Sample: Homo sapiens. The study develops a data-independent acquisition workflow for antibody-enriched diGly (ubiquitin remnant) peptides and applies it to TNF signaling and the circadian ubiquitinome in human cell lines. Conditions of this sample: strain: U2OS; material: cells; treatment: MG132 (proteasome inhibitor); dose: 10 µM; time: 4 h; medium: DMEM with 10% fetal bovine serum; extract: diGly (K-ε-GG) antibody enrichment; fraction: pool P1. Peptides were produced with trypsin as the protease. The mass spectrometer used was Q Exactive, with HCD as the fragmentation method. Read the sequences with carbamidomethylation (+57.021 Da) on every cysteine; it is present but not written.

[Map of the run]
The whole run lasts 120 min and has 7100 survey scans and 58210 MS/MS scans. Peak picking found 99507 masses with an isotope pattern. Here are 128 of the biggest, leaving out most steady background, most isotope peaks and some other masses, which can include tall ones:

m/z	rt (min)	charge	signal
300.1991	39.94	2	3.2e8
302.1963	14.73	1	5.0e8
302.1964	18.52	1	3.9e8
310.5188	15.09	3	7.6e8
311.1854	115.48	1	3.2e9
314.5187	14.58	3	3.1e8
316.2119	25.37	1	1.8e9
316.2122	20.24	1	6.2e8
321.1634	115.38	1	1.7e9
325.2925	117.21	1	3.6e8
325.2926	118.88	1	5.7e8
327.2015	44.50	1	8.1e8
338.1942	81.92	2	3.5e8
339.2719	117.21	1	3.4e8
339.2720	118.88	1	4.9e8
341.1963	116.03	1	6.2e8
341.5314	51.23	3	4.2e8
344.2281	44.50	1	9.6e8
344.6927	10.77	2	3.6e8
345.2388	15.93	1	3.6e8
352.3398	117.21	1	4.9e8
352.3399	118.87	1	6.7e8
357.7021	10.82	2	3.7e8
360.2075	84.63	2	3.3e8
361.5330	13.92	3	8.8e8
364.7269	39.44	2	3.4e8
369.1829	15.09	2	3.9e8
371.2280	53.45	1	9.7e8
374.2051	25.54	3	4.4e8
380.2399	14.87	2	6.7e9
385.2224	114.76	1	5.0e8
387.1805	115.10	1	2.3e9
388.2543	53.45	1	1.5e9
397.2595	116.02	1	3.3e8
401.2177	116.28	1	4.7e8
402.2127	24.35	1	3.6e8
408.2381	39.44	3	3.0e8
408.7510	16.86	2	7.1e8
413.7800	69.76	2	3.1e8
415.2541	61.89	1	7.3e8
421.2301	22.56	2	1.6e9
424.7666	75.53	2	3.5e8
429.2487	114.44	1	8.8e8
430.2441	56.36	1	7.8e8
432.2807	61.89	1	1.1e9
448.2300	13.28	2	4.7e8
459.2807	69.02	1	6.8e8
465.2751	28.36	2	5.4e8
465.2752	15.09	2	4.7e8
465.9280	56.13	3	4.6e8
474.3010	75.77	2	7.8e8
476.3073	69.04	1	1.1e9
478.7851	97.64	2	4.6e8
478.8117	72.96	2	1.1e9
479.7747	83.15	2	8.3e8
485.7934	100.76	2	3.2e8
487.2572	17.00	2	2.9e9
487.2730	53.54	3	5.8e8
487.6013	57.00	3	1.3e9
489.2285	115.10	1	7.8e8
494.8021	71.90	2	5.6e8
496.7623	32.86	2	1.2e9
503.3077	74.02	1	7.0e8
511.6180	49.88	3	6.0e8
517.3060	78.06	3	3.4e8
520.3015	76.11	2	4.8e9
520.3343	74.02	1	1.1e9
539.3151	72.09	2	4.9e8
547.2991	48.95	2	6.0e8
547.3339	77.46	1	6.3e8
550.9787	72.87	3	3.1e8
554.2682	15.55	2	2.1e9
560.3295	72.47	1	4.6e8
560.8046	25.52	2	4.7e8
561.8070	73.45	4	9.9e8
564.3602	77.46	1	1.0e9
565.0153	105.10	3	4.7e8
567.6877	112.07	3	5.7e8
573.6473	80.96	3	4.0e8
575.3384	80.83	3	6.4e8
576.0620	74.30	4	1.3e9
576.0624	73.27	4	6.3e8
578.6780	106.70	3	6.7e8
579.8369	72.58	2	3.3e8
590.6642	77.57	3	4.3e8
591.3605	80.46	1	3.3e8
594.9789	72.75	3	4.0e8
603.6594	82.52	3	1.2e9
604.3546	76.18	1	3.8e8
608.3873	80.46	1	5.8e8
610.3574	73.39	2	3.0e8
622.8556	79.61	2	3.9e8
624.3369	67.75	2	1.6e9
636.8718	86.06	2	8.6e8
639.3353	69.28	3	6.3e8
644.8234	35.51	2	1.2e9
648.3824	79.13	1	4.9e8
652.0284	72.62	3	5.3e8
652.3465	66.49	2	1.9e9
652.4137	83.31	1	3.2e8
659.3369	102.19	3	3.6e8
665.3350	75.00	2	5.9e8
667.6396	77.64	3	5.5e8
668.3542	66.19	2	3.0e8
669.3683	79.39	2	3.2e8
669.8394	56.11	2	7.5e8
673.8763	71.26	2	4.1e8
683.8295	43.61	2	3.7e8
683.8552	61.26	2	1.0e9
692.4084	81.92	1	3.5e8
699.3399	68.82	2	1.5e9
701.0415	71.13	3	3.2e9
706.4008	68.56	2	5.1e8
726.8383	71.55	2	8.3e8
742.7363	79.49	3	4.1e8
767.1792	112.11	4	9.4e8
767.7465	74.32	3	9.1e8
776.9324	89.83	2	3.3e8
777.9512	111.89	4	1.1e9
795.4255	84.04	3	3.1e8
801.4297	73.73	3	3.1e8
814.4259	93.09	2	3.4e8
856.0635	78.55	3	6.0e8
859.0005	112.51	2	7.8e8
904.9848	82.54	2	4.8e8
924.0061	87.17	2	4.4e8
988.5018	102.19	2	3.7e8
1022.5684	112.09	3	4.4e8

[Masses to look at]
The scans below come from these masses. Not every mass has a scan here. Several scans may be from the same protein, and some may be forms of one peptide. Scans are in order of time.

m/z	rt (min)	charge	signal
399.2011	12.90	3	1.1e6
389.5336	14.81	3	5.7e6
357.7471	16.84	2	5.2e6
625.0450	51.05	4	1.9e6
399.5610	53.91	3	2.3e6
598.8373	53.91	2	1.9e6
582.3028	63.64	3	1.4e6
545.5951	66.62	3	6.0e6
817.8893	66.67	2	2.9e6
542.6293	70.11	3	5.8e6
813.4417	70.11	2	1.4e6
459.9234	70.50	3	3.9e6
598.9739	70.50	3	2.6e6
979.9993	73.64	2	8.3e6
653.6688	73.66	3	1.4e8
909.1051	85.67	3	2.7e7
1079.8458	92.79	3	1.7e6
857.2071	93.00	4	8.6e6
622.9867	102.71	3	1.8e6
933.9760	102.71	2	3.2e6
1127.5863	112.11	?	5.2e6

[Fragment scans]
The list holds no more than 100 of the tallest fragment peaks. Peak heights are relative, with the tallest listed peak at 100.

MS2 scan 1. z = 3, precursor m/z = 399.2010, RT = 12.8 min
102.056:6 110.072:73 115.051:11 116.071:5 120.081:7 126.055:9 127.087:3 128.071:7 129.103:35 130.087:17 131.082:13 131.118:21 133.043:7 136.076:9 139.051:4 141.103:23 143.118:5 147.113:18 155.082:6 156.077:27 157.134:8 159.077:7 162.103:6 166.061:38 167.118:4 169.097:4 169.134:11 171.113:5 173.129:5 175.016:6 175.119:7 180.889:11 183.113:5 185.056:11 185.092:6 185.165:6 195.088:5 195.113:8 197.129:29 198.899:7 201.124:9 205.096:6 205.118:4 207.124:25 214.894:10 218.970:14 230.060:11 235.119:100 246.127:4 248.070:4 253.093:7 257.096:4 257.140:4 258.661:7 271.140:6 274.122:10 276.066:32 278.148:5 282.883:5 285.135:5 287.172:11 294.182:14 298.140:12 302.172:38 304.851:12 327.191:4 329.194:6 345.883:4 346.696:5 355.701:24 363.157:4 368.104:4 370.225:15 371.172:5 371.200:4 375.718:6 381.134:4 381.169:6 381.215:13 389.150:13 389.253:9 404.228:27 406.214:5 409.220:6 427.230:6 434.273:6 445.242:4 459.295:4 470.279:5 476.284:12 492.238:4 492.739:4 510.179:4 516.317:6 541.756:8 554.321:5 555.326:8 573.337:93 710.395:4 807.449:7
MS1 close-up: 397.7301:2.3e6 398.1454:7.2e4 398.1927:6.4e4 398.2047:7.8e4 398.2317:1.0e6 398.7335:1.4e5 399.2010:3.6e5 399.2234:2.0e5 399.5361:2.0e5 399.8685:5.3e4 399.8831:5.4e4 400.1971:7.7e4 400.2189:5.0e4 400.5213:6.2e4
Best hit: LCDPHPSK(gg)K
Chance of being right: 99%
Close rivals: none
Fragment assignments:
- imm(H), 110.072
- y1-H2O, 129.103
- y1-NH3, 130.087
- imm(C(cam)), 133.043
- y1, 147.113
- a2, 246.127
- b2, 274.122
- y4²⁺, 287.172
- y5-H2O²⁺, 346.696
- y5²⁺, 355.701
- b3, 389.150
- y2, 389.253
- y6²⁺, 404.228
- int. PSK(gg)-H2O, 409.220
- int. PSK(gg), 427.230
- y3, 476.284
- int. CDPH, 510.179
- y8²⁺, 541.756
- y4-H2O, 555.326
- y4, 573.337
- y5, 710.395
- y6, 807.449

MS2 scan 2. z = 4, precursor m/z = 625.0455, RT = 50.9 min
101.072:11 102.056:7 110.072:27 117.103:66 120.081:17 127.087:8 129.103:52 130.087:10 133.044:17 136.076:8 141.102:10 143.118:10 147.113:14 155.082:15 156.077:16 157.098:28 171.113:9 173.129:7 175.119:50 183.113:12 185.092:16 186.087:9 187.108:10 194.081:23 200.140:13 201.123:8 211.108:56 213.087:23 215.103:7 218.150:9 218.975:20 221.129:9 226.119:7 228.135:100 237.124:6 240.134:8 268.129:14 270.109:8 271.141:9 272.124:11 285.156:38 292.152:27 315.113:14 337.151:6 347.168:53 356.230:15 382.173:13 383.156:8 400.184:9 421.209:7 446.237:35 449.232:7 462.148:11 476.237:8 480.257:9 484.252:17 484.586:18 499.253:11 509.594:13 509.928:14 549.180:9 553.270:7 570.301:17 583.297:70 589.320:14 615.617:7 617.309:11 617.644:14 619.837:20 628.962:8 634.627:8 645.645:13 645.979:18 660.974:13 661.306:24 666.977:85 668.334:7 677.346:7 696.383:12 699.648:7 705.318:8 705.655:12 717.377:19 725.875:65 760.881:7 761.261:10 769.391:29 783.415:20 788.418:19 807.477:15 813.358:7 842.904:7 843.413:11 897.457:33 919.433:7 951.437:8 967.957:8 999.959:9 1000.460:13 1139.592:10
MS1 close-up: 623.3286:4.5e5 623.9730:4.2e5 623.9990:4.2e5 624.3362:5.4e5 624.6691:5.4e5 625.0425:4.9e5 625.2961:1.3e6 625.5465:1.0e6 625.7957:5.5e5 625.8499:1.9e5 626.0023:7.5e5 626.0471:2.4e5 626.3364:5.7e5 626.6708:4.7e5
Best hit: VQGVDPGCM(ox)SPDVK(gg)NSIHVGDR
Chance of being right: 99%
Close rivals: none
Fragment assignments:
- imm(Q), 101.072
- imm(H), 110.072
- int. PG-CO, 127.087
- int. GV-CO, 129.103
- imm(C(cam)), 133.044
- int. PG, 155.082
- int. GV, 157.098
- int. SI-CO, 173.129
- y1, 175.119
- int. SI-H2O, 183.113
- int. SP, 185.092
- int. QG, 186.087
- int. VD-CO, 187.108
- a2, 200.140
- int. SI, 201.123
- b2-NH3, 211.108
- int. DP, 213.087
- int. VD, 215.103
- b2, 228.135
- b3-NH3, 268.129
- int. DPG, 270.109
- int. GVD, 272.124
- b3, 285.156
- y5²⁺, 292.152
- int. PGC, 315.113
- y3, 347.168
- int. QGVD, 400.184
- y4, 446.237
- y8²⁺, 449.232
- int. PGCM(ox), 462.148
- y12³⁺, 484.252
- y12³⁺ 13C, 484.586
- b5, 499.253
- int. PGCM(ox)S, 549.180
- y9²⁺, 570.301
- y5, 583.297
- y15³⁺, 615.617
- y10²⁺, 619.837
- y16³⁺, 634.627
- y17³⁺, 666.977
- int. PDVK(gg)N, 668.334
- y11²⁺, 677.346
- y6, 696.383
- y18³⁺, 705.318
- y18³⁺ 13C, 705.655
- y12²⁺, 725.875
- y13-NH3²⁺, 760.881
- y13²⁺, 769.391
- y7, 783.415
- b8, 813.358
- y14²⁺, 842.904
- y14²⁺ 13C, 843.413
- y8, 897.457
- y16-CH4SO²⁺, 919.433
- y16²⁺, 951.437
- y17-CH4SO²⁺, 967.957
- y17²⁺, 999.959
- y17²⁺ 13C, 1000.460
- y9, 1139.592

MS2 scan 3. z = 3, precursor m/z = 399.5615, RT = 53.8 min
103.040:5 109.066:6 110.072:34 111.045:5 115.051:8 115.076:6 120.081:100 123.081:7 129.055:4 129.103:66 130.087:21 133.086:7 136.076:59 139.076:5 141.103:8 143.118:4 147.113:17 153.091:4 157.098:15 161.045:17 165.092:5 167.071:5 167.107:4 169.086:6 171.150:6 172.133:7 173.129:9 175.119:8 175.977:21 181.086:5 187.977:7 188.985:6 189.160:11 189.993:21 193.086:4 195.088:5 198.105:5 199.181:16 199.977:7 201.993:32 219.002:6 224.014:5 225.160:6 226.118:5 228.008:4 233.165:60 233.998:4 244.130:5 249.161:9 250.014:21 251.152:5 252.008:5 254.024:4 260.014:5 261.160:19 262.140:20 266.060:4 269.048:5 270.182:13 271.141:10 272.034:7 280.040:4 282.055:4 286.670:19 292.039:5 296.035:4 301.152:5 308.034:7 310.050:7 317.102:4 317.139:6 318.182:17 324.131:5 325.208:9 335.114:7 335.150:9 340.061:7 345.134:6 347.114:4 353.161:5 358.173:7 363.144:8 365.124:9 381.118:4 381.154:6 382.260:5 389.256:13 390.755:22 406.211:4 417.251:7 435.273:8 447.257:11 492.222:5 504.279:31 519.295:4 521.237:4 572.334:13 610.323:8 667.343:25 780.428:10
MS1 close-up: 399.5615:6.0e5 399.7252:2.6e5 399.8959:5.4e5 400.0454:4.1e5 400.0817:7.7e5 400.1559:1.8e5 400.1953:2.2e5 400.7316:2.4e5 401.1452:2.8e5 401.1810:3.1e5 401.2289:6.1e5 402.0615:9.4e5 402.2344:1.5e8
Best hit: FIGVLYK(gg)DK
Chance of being right: 99%
Close rivals: none
Fragment assignments:
- imm(F), 120.081
- y1-H2O, 129.103
- y1-NH3, 130.087
- imm(Y), 136.076
- y1, 147.113
- a2, 233.165
- y2-H2O, 244.130
- b2, 261.160
- y2, 262.140
- int. IGV, 270.182
- b3, 318.182
- a4, 389.256
- b4, 417.251
- y3, 504.279
- int. LYK(gg), 519.295
- int. YK(gg)D, 521.237
- y4, 667.343
- y5, 780.428

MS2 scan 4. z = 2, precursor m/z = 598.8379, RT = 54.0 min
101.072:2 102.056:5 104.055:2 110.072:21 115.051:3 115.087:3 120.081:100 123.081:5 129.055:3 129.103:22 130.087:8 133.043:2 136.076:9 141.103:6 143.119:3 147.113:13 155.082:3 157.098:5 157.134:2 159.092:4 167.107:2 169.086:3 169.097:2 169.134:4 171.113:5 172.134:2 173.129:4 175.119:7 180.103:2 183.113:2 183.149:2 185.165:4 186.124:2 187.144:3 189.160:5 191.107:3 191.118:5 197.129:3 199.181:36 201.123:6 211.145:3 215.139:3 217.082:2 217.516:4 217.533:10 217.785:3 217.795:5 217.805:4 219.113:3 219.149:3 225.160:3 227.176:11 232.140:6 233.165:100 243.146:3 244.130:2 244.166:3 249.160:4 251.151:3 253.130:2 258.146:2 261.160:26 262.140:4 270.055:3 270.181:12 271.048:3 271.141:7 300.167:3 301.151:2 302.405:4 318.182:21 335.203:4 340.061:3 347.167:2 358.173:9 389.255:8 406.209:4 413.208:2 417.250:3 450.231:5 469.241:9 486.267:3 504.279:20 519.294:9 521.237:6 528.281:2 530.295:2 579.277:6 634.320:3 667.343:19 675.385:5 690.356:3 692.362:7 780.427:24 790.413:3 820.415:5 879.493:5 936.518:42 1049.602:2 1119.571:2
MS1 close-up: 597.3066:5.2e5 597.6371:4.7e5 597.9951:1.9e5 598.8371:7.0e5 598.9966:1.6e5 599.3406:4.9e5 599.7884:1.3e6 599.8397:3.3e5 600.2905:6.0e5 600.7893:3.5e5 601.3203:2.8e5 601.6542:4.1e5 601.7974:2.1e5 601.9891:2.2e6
Same neutral mass as scan 3, at another charge and at about the same time. Shared peaks include that scan's b2, b3, b4, y1, y2, y3, y4 and y5.
Best hit: FIGVLYK(gg)DK
Chance of being right: 99%
Close rivals: none
Fragment assignments:
- imm(F), 120.081
- y1-H2O, 129.103
- y1-NH3, 130.087
- imm(Y), 136.076
- int. IG-CO, 143.119
- y1, 147.113
- int. GV, 157.098
- int. IG, 171.113
- a2, 233.165
- y2-H2O, 244.130
- b2, 261.160
- y2, 262.140
- int. IGV, 270.181
- b3, 318.182
- int. K(gg)D, 358.173
- a4, 389.255
- int. YK(gg), 406.209
- b4, 417.250
- y3-H2O, 486.267
- y3, 504.279
- int. LYK(gg), 519.294
- int. YK(gg)D, 521.237
- int. LYK(gg)D, 634.320
- y4, 667.343
- b6-H2O, 675.385
- y5, 780.427
- y6, 879.493
- y7, 936.518
- y8, 1049.602

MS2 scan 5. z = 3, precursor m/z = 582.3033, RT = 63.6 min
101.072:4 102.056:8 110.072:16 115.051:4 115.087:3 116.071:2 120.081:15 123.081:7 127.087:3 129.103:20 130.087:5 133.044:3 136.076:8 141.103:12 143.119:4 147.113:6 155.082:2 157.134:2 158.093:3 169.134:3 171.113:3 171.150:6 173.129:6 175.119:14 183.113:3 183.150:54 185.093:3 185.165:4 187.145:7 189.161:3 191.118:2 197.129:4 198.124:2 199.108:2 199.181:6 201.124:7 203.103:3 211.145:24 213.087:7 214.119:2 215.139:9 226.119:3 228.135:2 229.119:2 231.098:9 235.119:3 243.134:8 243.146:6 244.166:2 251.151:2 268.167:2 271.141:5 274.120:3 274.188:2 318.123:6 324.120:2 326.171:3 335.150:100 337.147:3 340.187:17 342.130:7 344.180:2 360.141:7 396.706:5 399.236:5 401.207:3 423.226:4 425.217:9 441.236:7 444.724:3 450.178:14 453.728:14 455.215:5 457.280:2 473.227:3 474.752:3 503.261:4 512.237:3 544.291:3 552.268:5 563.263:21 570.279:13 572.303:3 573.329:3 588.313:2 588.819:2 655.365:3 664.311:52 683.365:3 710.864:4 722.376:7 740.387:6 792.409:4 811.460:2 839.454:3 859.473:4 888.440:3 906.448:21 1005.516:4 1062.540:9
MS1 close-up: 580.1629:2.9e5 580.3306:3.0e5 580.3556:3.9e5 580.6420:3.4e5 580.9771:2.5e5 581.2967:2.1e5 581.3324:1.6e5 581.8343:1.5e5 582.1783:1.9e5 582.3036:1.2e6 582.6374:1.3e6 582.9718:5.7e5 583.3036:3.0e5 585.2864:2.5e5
Best hit: PLETELGVK(gg)TLDCR
Chance of being right: 99%
Close rivals: none
Fragment assignments:
- imm(E), 102.056
- imm(C(cam)), 133.044
- int. LG-CO, 143.119
- y1-NH3, 158.093
- int. LG, 171.113
- y1, 175.119
- a2, 183.150
- int. TL-CO, 187.145
- int. TL-H2O, 197.129
- int. LD-CO, 201.124
- int. ET-CO, 203.103
- b2, 211.145
- int. ET-H2O, 213.087
- int. TL, 215.139
- int. LD, 229.119
- int. ET, 231.098
- int. LE, 243.134
- y2-NH3, 318.123
- int. LET-H2O, 326.171
- y2, 335.150
- b3, 340.187
- int. ETE-H2O, 342.130
- int. LET, 344.180
- int. ETE, 360.141
- int. GVK(gg), 399.236
- int. TELG, 401.207
- b4-H2O, 423.226
- b4, 441.236
- y6-H2O²⁺, 444.724
- y3, 450.178
- y6²⁺, 453.728
- int. K(gg)TL, 457.280
- int. LETE, 473.227
- y7²⁺, 503.261
- b5-H2O, 552.268
- y4, 563.263
- b5, 570.279
- int. K(gg)TLD, 572.303
- y9²⁺, 588.313
- y9²⁺ 13C, 588.819
- a6, 655.365
- y5, 664.311
- b6, 683.365
- b7-H2O, 722.376
- b7, 740.387
- a8, 811.460
- b8, 839.454
- y6-H2O, 888.440
- y6, 906.448
- y7, 1005.516
- y8, 1062.540

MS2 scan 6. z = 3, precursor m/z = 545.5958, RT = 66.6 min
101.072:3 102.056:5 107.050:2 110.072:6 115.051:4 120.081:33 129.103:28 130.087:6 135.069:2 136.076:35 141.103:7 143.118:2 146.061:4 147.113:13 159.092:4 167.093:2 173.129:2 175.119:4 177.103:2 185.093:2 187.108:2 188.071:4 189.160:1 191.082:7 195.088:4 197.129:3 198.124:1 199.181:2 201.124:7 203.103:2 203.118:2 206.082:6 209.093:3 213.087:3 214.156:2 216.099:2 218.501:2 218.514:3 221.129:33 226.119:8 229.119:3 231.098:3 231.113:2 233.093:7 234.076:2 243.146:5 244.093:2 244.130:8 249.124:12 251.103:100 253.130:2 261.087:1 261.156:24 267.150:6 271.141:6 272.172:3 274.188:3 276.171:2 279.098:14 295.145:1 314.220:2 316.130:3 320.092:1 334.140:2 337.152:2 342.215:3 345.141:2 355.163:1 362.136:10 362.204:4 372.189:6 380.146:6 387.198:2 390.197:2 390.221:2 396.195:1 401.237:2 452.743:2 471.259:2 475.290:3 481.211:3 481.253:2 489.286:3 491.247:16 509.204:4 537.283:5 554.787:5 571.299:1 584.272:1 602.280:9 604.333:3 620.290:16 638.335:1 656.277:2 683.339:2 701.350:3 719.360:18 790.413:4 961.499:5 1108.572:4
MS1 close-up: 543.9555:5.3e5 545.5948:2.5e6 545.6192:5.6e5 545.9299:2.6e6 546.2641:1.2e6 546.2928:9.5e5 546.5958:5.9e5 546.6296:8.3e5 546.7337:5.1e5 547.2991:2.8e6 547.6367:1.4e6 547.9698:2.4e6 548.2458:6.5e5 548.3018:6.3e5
Best hit: DYTFFK(gg)VETENK
Chance of being right: 99%
Close rivals: none
Fragment assignments:
- imm(E), 102.056
- imm(F), 120.081
- y1-H2O, 129.103
- y1-NH3, 130.087
- imm(Y), 136.076
- y1, 147.113
- int. VE-CO, 201.124
- int. ET-CO, 203.103
- int. ET-H2O, 213.087
- int. EN-CO, 216.099
- int. TF-CO, 221.129
- int. VE, 229.119
- int. ET, 231.098
- int. TF-H2O, 231.113
- y2-H2O, 243.146
- int. EN, 244.093
- y2-NH3, 244.130
- int. TF, 249.124
- a2, 251.103
- b2-H2O, 261.087
- y2, 261.156
- int. FF-CO, 267.150
- b2, 279.098
- int. FF, 295.145
- int. K(gg)V-CO, 314.220
- int. K(gg)V, 342.215
- int. TEN, 345.141
- b3-H2O, 362.136
- y3-H2O, 372.189
- b3, 380.146
- y3, 390.197
- int. TFF, 396.195
- int. K(gg)VE, 471.259
- y7²⁺, 481.253
- int. FK(gg)V, 489.286
- y4, 491.247
- b4-H2O, 509.204
- int. FFK(gg), 537.283
- y8²⁺, 554.787
- y5-H2O, 602.280
- y5, 620.290
- int. TFFK(gg), 638.335
- b5-H2O, 656.277
- y6-H2O, 701.350
- y6, 719.360
- y7, 961.499
- y8, 1108.572

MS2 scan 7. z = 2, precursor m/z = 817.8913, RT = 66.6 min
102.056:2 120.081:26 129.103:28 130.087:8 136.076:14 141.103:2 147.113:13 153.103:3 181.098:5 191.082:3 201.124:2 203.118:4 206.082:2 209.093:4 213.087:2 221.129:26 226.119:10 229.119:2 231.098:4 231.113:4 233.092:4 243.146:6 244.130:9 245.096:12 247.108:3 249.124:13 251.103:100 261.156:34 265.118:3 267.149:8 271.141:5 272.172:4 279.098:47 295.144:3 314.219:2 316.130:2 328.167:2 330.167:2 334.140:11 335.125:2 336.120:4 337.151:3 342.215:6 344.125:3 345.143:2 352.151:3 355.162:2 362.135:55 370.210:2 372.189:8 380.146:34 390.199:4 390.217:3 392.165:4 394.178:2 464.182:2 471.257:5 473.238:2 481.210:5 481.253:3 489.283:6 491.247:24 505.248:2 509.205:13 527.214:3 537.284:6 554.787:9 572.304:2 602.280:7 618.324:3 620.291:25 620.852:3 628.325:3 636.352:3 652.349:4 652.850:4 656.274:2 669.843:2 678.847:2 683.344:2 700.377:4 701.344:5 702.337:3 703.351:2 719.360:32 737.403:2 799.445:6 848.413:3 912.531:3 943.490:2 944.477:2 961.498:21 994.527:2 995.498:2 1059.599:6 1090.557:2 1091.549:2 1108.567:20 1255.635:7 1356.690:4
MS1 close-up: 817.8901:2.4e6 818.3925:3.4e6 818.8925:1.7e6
The same neutral mass as scan 6, in a different charge state and at about the same time. Recurring here: that scan's y3, y4, y5, y6, y7, y7²⁺, y8 and y8²⁺.
Best hit: DYTFFK(gg)VETENK
Chance of being right: 99%
Close rivals: none
Fragment assignments:
- imm(E), 102.056
- imm(F), 120.081
- y1-H2O, 129.103
- y1-NH3, 130.087
- imm(Y), 136.076
- y1, 147.113
- int. VE-CO, 201.124
- int. ET-H2O, 213.087
- int. TF-CO, 221.129
- int. VE, 229.119
- int. ET, 231.098
- int. TF-H2O, 231.113
- y2-H2O, 243.146
- y2-NH3, 244.130
- int. YT-H2O, 247.108
- int. TF, 249.124
- a2, 251.103
- y2, 261.156
- int. YT, 265.118
- int. FF-CO, 267.149
- b2, 279.098
- int. FF, 295.144
- int. K(gg)V-CO, 314.219
- int. VET, 330.167
- int. K(gg)V, 342.215
- int. TEN, 345.143
- a3, 352.151
- b3-H2O, 362.135
- y3-H2O, 372.189
- b3, 380.146
- y3, 390.199
- int. FK(gg), 390.217
- int. K(gg)VE, 471.257
- y4-H2O, 473.238
- y7²⁺, 481.253
- int. FK(gg)V, 489.283
- y4, 491.247
- b4-H2O, 509.205
- b4, 527.214
- int. FFK(gg), 537.284
- y8²⁺, 554.787
- int. K(gg)VET, 572.304
- y5-H2O, 602.280
- int. FK(gg)VE, 618.324
- y5, 620.291
- y9²⁺, 628.325
- int. FFK(gg)V, 636.352
- b5-H2O, 656.274
- y10-H2O²⁺, 669.843
- y10²⁺, 678.847
- y6-H2O, 701.344
- y6-NH3, 702.337
- y6, 719.360
- y7-H2O, 943.490
- y7-NH3, 944.477
- y7, 961.498
- y8-H2O, 1090.557
- y8-NH3, 1091.549
- y8, 1108.567
- y9, 1255.635
- y10, 1356.690

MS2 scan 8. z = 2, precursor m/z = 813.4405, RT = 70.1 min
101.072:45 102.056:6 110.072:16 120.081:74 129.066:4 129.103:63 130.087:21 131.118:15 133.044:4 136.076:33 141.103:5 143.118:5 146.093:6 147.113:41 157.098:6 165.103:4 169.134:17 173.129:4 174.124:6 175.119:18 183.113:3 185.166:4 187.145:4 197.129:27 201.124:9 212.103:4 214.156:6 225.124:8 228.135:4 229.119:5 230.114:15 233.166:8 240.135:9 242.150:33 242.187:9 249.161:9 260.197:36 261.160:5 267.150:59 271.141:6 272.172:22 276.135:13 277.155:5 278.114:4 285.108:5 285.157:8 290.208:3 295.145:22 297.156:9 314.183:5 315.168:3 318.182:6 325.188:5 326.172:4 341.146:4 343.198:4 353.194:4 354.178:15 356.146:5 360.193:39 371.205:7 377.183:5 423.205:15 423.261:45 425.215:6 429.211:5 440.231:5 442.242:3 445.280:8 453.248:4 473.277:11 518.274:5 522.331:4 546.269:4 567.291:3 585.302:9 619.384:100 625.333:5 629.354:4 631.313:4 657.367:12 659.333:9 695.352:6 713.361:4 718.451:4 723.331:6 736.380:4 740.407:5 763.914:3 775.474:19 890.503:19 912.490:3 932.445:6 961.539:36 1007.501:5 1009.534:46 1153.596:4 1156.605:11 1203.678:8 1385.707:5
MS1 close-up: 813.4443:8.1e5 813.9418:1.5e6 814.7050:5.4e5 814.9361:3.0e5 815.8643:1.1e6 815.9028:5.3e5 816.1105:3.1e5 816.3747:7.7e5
Best hit: FFQK(gg)ADGVPVYLK
Chance of being right: 99%
Close rivals: none
Fragment assignments:
- imm(Q), 101.072
- imm(F), 120.081
- y1-H2O, 129.103
- y1-NH3, 130.087
- imm(Y), 136.076
- y1, 147.113
- int. GV, 157.098
- int. VP-CO, 169.134
- int. VP, 197.129
- y2-H2O, 242.187
- int. YL-CO, 249.161
- y2, 260.197
- a2, 267.150
- int. FQ, 276.135
- int. YL, 277.155
- b2, 295.145
- int. K(gg)A, 314.183
- int. PVY, 360.193
- int. QK(gg), 371.205
- b3, 423.205
- y3, 423.261
- int. K(gg)AD, 429.211
- int. QK(gg)A, 442.242
- int. PVYL, 473.277
- int. FQK(gg), 518.274
- y4, 522.331
- y5, 619.384
- y11-H2O²⁺, 657.367
- y6, 718.451
- b5, 736.380
- y7, 775.474
- y8, 890.503
- y9, 961.539
- b8, 1007.501
- y10, 1203.678

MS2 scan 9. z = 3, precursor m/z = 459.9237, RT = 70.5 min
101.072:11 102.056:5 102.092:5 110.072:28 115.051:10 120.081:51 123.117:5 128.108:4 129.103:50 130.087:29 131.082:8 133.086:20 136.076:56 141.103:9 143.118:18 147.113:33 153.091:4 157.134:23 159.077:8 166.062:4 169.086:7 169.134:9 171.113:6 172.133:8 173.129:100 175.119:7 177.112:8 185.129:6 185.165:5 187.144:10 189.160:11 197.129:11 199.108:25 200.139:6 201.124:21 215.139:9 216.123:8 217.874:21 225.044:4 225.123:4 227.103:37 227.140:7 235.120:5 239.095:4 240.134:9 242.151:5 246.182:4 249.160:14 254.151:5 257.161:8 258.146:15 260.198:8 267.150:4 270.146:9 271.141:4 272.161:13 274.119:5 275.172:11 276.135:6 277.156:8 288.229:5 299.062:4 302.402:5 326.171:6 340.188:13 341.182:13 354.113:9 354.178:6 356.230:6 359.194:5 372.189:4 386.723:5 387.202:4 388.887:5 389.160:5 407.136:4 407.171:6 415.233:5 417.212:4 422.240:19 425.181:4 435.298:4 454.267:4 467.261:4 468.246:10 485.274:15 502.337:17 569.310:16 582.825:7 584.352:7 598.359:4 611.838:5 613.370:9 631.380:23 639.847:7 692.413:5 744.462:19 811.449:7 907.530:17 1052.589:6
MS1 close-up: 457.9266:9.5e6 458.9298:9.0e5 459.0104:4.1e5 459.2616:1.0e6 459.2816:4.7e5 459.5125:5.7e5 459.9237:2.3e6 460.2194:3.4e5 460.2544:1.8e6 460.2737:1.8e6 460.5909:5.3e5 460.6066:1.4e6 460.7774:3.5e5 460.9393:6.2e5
Best hit: VPELQK(gg)FFQK
Chance of being right: 99%
Close rivals: none
Fragment assignments:
- imm(Q), 101.072
- imm(E), 102.056
- imm(F), 120.081
- y1-H2O, 129.103
- y1-NH3, 130.087
- y1, 147.113
- a2, 169.134
- b2, 197.129
- y2-H2O, 257.161
- y2-NH3, 258.146
- y2, 275.172
- b3, 326.171
- y3, 422.240
- y4, 569.310
- y9²⁺, 639.847
- y5, 811.449
- y7, 1052.589

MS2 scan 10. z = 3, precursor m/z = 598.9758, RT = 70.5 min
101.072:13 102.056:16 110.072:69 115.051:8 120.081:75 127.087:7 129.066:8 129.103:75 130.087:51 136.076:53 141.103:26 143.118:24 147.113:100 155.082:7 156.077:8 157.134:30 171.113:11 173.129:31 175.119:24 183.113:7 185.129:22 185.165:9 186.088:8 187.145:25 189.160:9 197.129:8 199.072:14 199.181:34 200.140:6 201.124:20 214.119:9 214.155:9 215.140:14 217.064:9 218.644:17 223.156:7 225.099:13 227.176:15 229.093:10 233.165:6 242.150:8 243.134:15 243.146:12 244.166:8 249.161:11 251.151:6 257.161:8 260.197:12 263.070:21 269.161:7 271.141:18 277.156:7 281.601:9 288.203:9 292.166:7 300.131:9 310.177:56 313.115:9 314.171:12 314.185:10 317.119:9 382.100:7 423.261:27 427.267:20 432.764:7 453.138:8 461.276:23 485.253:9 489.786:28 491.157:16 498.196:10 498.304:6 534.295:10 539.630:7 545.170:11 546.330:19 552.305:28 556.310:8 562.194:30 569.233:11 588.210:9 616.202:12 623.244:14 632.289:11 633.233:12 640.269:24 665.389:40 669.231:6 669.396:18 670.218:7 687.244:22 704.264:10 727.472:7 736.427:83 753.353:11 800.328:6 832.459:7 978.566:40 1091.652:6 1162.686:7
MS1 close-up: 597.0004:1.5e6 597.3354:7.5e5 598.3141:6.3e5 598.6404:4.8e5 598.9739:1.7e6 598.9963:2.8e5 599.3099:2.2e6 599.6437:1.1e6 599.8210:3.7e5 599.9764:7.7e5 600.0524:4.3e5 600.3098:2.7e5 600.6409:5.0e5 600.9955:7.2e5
Best hit: M(ox)DNNAAAIK(gg)ALELYK
Chance of being right: 99%
Close rivals: none
Fragment assignments:
- imm(E), 102.056
- y1-H2O, 129.103
- y1-NH3, 130.087
- imm(Y), 136.076
- y1, 147.113
- b2-CH4SO, 199.072
- int. AAA, 214.119
- b2, 263.070
- y2-H2O, 292.166
- int. NNA, 300.131
- y2, 310.177
- b3-CH4SO, 313.115
- int. ALE, 314.171
- y3, 423.261
- int. AIK(gg), 427.267
- y7²⁺, 489.786
- b4, 491.157
- b5-CH4SO, 498.196
- int. AAIK(gg), 498.304
- y4-H2O, 534.295
- b5-NH3, 545.170
- y8²⁺, 546.330
- y4, 552.305
- int. K(gg)ALE, 556.310
- b5, 562.194
- b6-CH4SO, 569.233
- b6-NH3, 616.202
- b6, 633.233
- b7-CH4SO, 640.269
- y5, 665.389
- b7-NH3, 687.244
- b7, 704.264
- y6, 736.427
- b8-CH4SO, 753.353
- b8-NH3, 800.328
- y7, 978.566
- y8, 1091.652
- y9, 1162.686

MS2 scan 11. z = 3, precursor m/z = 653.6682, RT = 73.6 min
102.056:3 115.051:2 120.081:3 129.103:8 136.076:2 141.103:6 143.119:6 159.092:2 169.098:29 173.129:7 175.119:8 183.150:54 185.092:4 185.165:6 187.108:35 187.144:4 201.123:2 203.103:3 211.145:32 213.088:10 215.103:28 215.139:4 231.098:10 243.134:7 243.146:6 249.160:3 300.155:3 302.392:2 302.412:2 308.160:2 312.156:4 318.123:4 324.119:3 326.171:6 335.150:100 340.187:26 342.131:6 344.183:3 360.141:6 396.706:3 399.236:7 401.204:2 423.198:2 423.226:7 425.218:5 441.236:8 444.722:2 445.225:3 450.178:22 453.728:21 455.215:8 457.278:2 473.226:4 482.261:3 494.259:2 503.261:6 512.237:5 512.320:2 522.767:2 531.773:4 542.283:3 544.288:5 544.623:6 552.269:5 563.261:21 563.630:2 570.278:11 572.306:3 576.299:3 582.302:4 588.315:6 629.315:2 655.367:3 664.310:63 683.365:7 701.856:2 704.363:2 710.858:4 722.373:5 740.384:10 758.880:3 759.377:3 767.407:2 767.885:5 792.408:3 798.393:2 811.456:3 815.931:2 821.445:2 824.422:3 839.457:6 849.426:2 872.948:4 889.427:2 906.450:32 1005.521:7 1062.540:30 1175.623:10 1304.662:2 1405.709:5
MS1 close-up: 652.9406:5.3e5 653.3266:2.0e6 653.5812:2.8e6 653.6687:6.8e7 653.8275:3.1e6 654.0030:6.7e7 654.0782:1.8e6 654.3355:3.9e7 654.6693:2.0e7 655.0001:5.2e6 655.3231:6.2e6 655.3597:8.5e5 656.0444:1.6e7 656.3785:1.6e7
Against scan 5, this peptide measures about 214.09 Da heavier. Shared peaks include that scan's y4, y5, y6, y6²⁺, y7, y7²⁺, y8 and y9²⁺.
Best hit: VDPLETELGVK(gg)TLDCR
Chance of being right: 99%
Close rivals: none
Fragment assignments:
- imm(E), 102.056
- y1, 175.119
- int. PL-CO, 183.150
- int. DP-CO, 185.092
- a2, 187.108
- int. TL-CO, 187.144
- int. ET-CO, 203.103
- int. PL, 211.145
- int. DP, 213.088
- b2, 215.103
- int. TL, 215.139
- int. ET, 231.098
- int. LE, 243.134
- int. ELG, 300.155
- b3, 312.156
- y2-NH3, 318.123
- int. DPL, 326.171
- y2, 335.150
- int. PLE, 340.187
- int. ETE-H2O, 342.131
- int. LET, 344.183
- int. ETE, 360.141
- int. GVK(gg), 399.236
- int. TELG, 401.204
- int. PLET, 441.236
- y6-H2O²⁺, 444.722
- y3, 450.178
- y6²⁺, 453.728
- int. DPLE, 455.215
- int. K(gg)TL, 457.278
- int. LETE, 473.226
- y7-H2O²⁺, 494.259
- y7²⁺, 503.261
- int. LGVK(gg), 512.320
- y8-H2O²⁺, 522.767
- y8²⁺, 531.773
- y4, 563.261
- int. PLETE, 570.278
- int. K(gg)TLD, 572.306
- y14³⁺, 582.302
- y9²⁺, 588.315
- y5, 664.310
- int. PLETEL, 683.365
- y12-H2O²⁺, 758.880
- y12-H2O²⁺ 13C, 759.377
- y12²⁺, 767.885
- y13²⁺, 824.422
- y14²⁺, 872.948
- y6-NH3, 889.427
- y6, 906.450
- y7, 1005.521
- y8, 1062.540
- y9, 1175.623
- y10, 1304.662
- y11, 1405.709

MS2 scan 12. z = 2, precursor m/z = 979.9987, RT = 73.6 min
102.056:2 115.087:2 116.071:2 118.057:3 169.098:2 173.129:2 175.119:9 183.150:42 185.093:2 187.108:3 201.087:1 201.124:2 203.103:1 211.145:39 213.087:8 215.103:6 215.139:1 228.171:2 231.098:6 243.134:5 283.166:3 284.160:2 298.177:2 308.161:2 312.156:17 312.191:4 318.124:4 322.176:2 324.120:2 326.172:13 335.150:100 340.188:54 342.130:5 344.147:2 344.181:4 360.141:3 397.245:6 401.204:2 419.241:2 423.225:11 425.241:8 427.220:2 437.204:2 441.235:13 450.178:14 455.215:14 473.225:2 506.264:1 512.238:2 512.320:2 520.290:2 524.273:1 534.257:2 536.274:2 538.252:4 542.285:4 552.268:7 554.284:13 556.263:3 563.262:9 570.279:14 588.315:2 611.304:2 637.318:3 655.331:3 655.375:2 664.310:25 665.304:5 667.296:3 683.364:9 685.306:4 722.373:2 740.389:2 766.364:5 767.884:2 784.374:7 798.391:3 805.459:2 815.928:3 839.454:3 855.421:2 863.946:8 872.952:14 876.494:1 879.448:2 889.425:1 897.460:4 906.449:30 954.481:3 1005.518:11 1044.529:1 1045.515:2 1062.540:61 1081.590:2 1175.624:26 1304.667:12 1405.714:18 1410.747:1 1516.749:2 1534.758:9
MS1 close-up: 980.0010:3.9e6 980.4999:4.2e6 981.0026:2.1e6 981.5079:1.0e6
Same neutral mass as scan 11, at another charge and at about the same time. Recurring here: scan 11's y7, y8, y9, y9²⁺, y10, y11, y12²⁺ and y14²⁺.
Best hit: VDPLETELGVK(gg)TLDCR
Chance of being right: 99%
Close rivals: none
Fragment assignments:
- imm(E), 102.056
- y1, 175.119
- int. PL-CO, 183.150
- int. DP-CO, 185.093
- a2, 187.108
- int. ET-CO, 203.103
- int. PL, 211.145
- int. DP, 213.087
- b2, 215.103
- int. TL, 215.139
- int. ET, 231.098
- int. LE, 243.134
- a3, 284.160
- b3, 312.156
- y2-NH3, 318.124
- int. PLE-H2O, 322.176
- int. DPL, 326.172
- y2, 335.150
- int. PLE, 340.188
- int. ETE-H2O, 342.130
- int. LET, 344.181
- int. ETE, 360.141
- a4, 397.245
- int. TELG, 401.204
- b4, 425.241
- int. PLET, 441.235
- y3, 450.178
- int. DPLE, 455.215
- int. LETE, 473.225
- int. LGVK(gg), 512.320
- b5-H2O, 536.274
- b5, 554.284
- y4, 563.262
- int. PLETE, 570.279
- y9²⁺, 588.315
- b6-H2O, 637.318
- b6, 655.331
- y5, 664.310
- int. PLETEL, 683.364
- b7-H2O, 766.364
- y12²⁺, 767.884
- b7, 784.374
- y14-H2O²⁺, 863.946
- y14²⁺, 872.952
- b8-H2O, 879.448
- y6-NH3, 889.425
- b8, 897.460
- y6, 906.449
- b9, 954.481
- y7, 1005.518
- y8-H2O, 1044.529
- y8-NH3, 1045.515
- y8, 1062.540
- y9, 1175.624
- y10, 1304.667
- y11, 1405.714
- y12-H2O, 1516.749
- y12, 1534.758

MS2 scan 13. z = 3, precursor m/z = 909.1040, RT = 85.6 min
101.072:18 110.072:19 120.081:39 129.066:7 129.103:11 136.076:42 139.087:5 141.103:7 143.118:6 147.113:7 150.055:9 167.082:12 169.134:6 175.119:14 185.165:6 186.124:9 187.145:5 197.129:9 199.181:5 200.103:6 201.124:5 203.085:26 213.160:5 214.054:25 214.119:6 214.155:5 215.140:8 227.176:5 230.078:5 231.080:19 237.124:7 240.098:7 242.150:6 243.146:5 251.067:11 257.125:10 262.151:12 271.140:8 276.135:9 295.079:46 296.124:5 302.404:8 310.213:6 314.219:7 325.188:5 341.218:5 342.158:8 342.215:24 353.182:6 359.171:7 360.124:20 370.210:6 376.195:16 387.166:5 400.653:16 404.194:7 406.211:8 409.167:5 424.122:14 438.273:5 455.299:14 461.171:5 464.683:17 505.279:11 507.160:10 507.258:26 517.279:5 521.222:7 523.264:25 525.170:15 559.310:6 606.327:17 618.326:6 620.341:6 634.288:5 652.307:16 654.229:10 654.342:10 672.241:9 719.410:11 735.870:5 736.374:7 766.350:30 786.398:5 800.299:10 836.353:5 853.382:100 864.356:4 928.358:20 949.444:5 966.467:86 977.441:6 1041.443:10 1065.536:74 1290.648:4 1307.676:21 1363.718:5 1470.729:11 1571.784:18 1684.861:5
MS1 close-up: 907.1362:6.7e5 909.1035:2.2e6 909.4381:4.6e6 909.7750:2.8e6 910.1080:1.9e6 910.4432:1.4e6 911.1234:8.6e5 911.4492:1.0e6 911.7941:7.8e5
Best hit: M(ox)M(ox)ETFQQLITYK(gg)VISNEFNSR
Chance of being right: 99%
Close rivals: none
Fragment assignments:
- imm(Q), 101.072
- imm(F), 120.081
- imm(Y), 136.076
- y1, 175.119
- int. VI-CO, 185.165
- int. IT-CO, 187.145
- int. IT-H2O, 197.129
- int. LI-CO, 199.181
- int. IS, 201.124
- int. VI, 213.160
- int. QL-CO, 214.155
- int. IT, 215.140
- int. LI, 227.176
- b2-CH4SO, 231.080
- int. QL, 242.150
- int. QQ, 257.125
- y2, 262.151
- int. FQ, 276.135
- b2, 295.079
- int. K(gg)V-CO, 314.219
- int. K(gg)V, 342.215
- y3-NH3, 359.171
- b3-CH4SO, 360.124
- int. QQL, 370.210
- y3, 376.195
- int. FQQ, 404.194
- int. YK(gg), 406.211
- b3, 424.122
- int. K(gg)VI, 455.299
- b4-CH4SO, 461.171
- int. YK(gg)V, 505.279
- b4-H2O, 507.160
- int. TYK(gg), 507.258
- int. FQQL, 517.279
- y4, 523.264
- b4, 525.170
- int. TYK(gg)V, 606.327
- int. ITYK(gg), 620.341
- y5, 652.307
- b5-H2O, 654.229
- y10²⁺, 654.342
- b5, 672.241
- y11²⁺, 735.870
- y11²⁺ 13C, 736.374
- y6, 766.350
- y12²⁺, 786.398
- b6, 800.299
- y7-NH3, 836.353
- y7, 853.382
- b7-CH4SO, 864.356
- b7, 928.358
- y8-NH3, 949.444
- y8, 966.467
- b8-CH4SO, 977.441
- b8, 1041.443
- y9, 1065.536
- y10-NH3, 1290.648
- y10, 1307.676
- y11, 1470.729
- y12, 1571.784
- y13, 1684.861

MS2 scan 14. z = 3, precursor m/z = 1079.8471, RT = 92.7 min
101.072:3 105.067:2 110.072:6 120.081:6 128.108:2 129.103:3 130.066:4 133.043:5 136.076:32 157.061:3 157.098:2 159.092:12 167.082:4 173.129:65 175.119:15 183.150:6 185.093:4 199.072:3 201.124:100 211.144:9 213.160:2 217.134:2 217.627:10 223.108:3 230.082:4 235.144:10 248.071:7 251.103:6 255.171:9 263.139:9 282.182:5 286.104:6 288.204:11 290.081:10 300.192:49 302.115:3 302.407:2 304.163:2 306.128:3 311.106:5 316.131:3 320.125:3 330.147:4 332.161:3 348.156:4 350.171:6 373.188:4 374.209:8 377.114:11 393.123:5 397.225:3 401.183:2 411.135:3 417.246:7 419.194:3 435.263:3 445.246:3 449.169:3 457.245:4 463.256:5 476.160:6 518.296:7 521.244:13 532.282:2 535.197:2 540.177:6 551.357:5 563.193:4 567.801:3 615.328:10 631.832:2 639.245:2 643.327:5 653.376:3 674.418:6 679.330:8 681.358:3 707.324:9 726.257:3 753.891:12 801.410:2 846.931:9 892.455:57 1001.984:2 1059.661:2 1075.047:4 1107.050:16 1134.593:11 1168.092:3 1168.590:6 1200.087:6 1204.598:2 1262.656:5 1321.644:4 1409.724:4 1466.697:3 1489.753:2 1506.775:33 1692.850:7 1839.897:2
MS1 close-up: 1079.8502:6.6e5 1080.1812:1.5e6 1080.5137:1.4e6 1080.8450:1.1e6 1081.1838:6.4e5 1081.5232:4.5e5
Best hit: SIVYSCEWPLYM(ox)WPFQK(gg)PNYTEIR
Chance of being right: 99%
Close rivals: none
Fragment assignments:
- imm(Q), 101.072
- imm(F), 120.081
- imm(C(cam)), 133.043
- imm(Y), 136.076
- imm(W), 159.092
- a2, 173.129
- y1, 175.119
- int. PL-CO, 183.150
- b2, 201.124
- int. PL, 211.144
- int. IV, 213.160
- int. YS-CO, 223.108
- int. VY-CO, 235.144
- int. SC, 248.071
- int. YS, 251.103
- int. VY, 263.139
- b3-H2O, 282.182
- y2, 288.204
- int. CE, 290.081
- b3, 300.192
- int. YM(ox), 311.106
- int. EW, 316.131
- int. VYS-H2O, 332.161
- int. VYS, 350.171
- int. PFQ, 373.188
- int. PLY, 374.209
- int. SCE, 377.114
- int. YSC-H2O, 393.123
- int. WPL, 397.225
- int. YSC, 411.135
- y3, 417.246
- a4, 435.263
- b4-H2O, 445.246
- b4, 463.256
- int. CEW, 476.160
- y4, 518.296
- int. PLYM(ox), 521.244
- b5-H2O, 532.282
- int. YSCE, 540.177
- int. SCEW, 563.193
- y8²⁺, 567.801
- int. PFQK(gg), 615.328
- y9²⁺, 631.832
- y5, 681.358
- int. PLYM(ox)W, 707.324
- y11²⁺, 753.891
- y12²⁺, 846.931
- y7, 892.455
- y14²⁺, 1001.984
- y16-CH4SO²⁺, 1075.047
- y16²⁺, 1107.050
- y8, 1134.593
- y17-CH4SO²⁺, 1168.092
- y17-CH4SO²⁺ 13C, 1168.590
- y17²⁺, 1200.087
- y9, 1262.656
- y10, 1409.724
- y11-NH3, 1489.753
- y11, 1506.775
- y12, 1692.850
- y13, 1839.897

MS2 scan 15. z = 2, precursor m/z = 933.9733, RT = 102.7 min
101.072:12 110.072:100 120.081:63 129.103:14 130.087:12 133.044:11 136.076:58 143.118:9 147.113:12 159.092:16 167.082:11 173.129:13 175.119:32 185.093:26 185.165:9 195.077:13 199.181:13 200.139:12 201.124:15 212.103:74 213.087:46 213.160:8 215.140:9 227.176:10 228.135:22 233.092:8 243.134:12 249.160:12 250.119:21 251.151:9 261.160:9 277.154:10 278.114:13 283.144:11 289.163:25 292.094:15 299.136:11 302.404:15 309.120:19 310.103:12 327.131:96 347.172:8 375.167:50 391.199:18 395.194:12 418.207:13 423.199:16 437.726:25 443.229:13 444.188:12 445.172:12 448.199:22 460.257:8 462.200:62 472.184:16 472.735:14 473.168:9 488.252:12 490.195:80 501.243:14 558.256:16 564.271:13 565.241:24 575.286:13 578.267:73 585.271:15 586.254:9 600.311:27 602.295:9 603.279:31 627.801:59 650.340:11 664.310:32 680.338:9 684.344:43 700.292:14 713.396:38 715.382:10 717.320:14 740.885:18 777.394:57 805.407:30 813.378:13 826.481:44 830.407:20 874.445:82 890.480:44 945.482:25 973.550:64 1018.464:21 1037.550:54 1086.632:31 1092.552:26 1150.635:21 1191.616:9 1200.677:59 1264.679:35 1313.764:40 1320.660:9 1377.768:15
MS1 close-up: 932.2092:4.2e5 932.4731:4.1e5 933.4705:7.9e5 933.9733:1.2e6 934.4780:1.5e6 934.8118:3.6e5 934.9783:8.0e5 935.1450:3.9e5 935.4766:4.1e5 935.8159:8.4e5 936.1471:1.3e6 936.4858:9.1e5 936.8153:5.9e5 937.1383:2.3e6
Best hit: DPNYLNLFIIVM(ox)ENR
Chance of being right: 99%
Close rivals: none
Fragment assignments:
- imm(F), 120.081
- imm(Y), 136.076
- y1, 175.119
- a2, 185.093
- b2-H2O, 195.077
- b2, 213.087
- y2, 289.163
- a3, 299.136
- b3-H2O, 309.120
- b3-NH3, 310.103
- b3, 327.131
- int. PNY, 375.167
- int. NYL, 391.199
- y3, 418.207
- a4, 462.200
- b4-H2O, 472.184
- b4-NH3, 473.168
- int. PNYL, 488.252
- b4, 490.195
- y4-CH4SO, 501.243
- y4, 565.241
- a5, 575.286
- b5-H2O, 585.271
- b5-NH3, 586.254
- y5-CH4SO, 600.311
- int. PNYLN, 602.295
- b5, 603.279
- y5, 664.310
- b6-NH3, 700.292
- y6-CH4SO, 713.396
- int. PNYLNL, 715.382
- b6, 717.320
- y6, 777.394
- b7-NH3, 813.378
- y7-CH4SO, 826.481
- b7, 830.407
- y7, 890.480
- y8-CH4SO, 973.550
- y8, 1037.550
- y9-CH4SO, 1086.632
- y9, 1150.635
- y10-CH4SO, 1200.677
- y10, 1264.679
- y11-CH4SO, 1313.764
- y11, 1377.768
Apparently also in the isolation window: YFHLNDDLHVLIEVFAPPAEAYAR, 3+, precursor 934.14. Ions: b3 448.199, y6 680.338, y8 874.445, y9 945.482, b8 1018.464, y10 1092.552, y11 1191.616, y12 1320.660

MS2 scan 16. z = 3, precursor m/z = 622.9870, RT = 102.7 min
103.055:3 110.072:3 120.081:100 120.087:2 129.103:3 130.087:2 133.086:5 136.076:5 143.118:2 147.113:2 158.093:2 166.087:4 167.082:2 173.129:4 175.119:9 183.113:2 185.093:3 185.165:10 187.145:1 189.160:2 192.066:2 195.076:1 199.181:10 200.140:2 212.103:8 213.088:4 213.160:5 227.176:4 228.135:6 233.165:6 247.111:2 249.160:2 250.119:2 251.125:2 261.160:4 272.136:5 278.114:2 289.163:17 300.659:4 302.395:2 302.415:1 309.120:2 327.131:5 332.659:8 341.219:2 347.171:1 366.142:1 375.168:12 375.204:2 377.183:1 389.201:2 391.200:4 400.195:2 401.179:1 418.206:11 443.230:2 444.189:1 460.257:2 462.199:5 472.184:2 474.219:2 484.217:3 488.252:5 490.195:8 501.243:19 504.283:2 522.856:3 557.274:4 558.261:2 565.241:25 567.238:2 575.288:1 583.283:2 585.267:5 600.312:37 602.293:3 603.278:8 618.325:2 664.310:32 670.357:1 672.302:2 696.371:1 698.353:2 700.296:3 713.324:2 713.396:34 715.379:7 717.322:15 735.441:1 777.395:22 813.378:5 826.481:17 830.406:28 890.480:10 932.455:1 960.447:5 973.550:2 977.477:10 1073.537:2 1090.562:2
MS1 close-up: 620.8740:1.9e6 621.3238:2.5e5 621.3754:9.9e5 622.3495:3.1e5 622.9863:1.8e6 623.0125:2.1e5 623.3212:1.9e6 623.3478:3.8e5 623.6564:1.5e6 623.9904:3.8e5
Same neutral mass as scan 15, at another charge and at about the same time. The peaks in common include scan 15's b7, y1, y2, y3, y4, y5, y6 and y7.
Best hit: DPNYLNLFIIVM(ox)ENR
Chance of being right: 99%
Close rivals: none
Fragment assignments:
- imm(F), 120.081
- imm(Y), 136.076
- y1-NH3, 158.093
- y1, 175.119
- a2, 185.093
- int. IV-CO, 185.165
- b2-H2O, 195.076
- int. II-CO, 199.181
- int. LN-CO, 200.140
- int. PN, 212.103
- b2, 213.088
- int. IV, 213.160
- int. II, 227.176
- int. LN, 228.135
- int. LF-CO, 233.165
- int. VM(ox), 247.111
- int. NY-CO, 250.119
- int. LF, 261.160
- y2-NH3, 272.136
- int. NY, 278.114
- y2, 289.163
- y5-CH4SO²⁺, 300.659
- b3-H2O, 309.120
- b3, 327.131
- y5²⁺, 332.659
- int. LNL, 341.219
- int. PNY, 375.168
- int. NLF, 375.204
- y6²⁺, 389.201
- int. NYL, 391.200
- y3-H2O, 400.195
- y3-NH3, 401.179
- y3, 418.206
- a4, 462.199
- b4-H2O, 472.184
- int. PNYL, 488.252
- b4, 490.195
- y4-CH4SO, 501.243
- int. YLNL, 504.283
- y4, 565.241
- a5, 575.288
- b5-H2O, 585.267
- y5-CH4SO, 600.312
- int. PNYLN, 602.293
- b5, 603.278
- y5, 664.310
- b6-NH3, 700.296
- y6-CH4SO, 713.396
- int. PNYLNL, 715.379
- b6, 717.322
- y6, 777.395
- b7-NH3, 813.378
- y7-CH4SO, 826.481
- b7, 830.406
- y7, 890.480
- b8-NH3, 960.447
- y8-CH4SO, 973.550
- b8, 977.477
- b9-NH3, 1073.537
- b9, 1090.562

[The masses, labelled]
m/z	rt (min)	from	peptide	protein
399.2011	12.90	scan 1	LCDPHPSK(gg)K	UBE3A
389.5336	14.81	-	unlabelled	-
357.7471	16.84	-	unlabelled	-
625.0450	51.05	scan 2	VQGVDPGCM(ox)SPDVK(gg)NSIHVGDR	LIMK1
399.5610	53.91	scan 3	FIGVLYK(gg)DK	LIMK1 (or a close relative)
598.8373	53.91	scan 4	FIGVLYK(gg)DK	LIMK1 (or a close relative)
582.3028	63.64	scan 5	PLETELGVK(gg)TLDCR	UBE3A
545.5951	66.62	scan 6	DYTFFK(gg)VETENK	UBE3A
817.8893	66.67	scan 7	DYTFFK(gg)VETENK	UBE3A
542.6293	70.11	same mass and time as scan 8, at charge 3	FFQK(gg)ADGVPVYLK	COX7A2L
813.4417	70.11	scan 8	FFQK(gg)ADGVPVYLK	COX7A2L
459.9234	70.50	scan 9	VPELQK(gg)FFQK	COX7A2L
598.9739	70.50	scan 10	M(ox)DNNAAAIK(gg)ALELYK	UBE3A
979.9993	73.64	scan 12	VDPLETELGVK(gg)TLDCR	UBE3A
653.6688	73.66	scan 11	VDPLETELGVK(gg)TLDCR	UBE3A
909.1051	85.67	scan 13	M(ox)M(ox)ETFQQLITYK(gg)VISNEFNSR	UBE3A
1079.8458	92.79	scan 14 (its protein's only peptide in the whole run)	SIVYSCEWPLYM(ox)WPFQK(gg)PNYTEIR	GLA (rests on one peptide)
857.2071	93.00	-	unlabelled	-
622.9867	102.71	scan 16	DPNYLNLFIIVM(ox)ENR	UBE3A
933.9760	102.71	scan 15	DPNYLNLFIIVM(ox)ENR	UBE3A
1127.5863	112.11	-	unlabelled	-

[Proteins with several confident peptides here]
- Scans 1, 5, 6, 7, 10, 11, 12, 13, 15 and 16: 7 peptides of Ubiquitin-protein ligase E3A (UBE3A, Q05086). These scans cover residues 63-77, 82-90, 280-294, 339-359, 425-440 and 463-474 of its 875 residues.
- Scans 2, 3 and 4: 2 peptides of LIM domain kinase 1 (LIMK1, P53667). These scans cover residues 201-222 and 399-407 of its 647 residues. 1 of the peptides could also come from a close relative.
- Scans 8 and 9: 2 peptides of Cytochrome c oxidase subunit 7A2-like, mitochondrial (COX7A2L, O14548). These scans cover residues 60-78 of its 114 residues.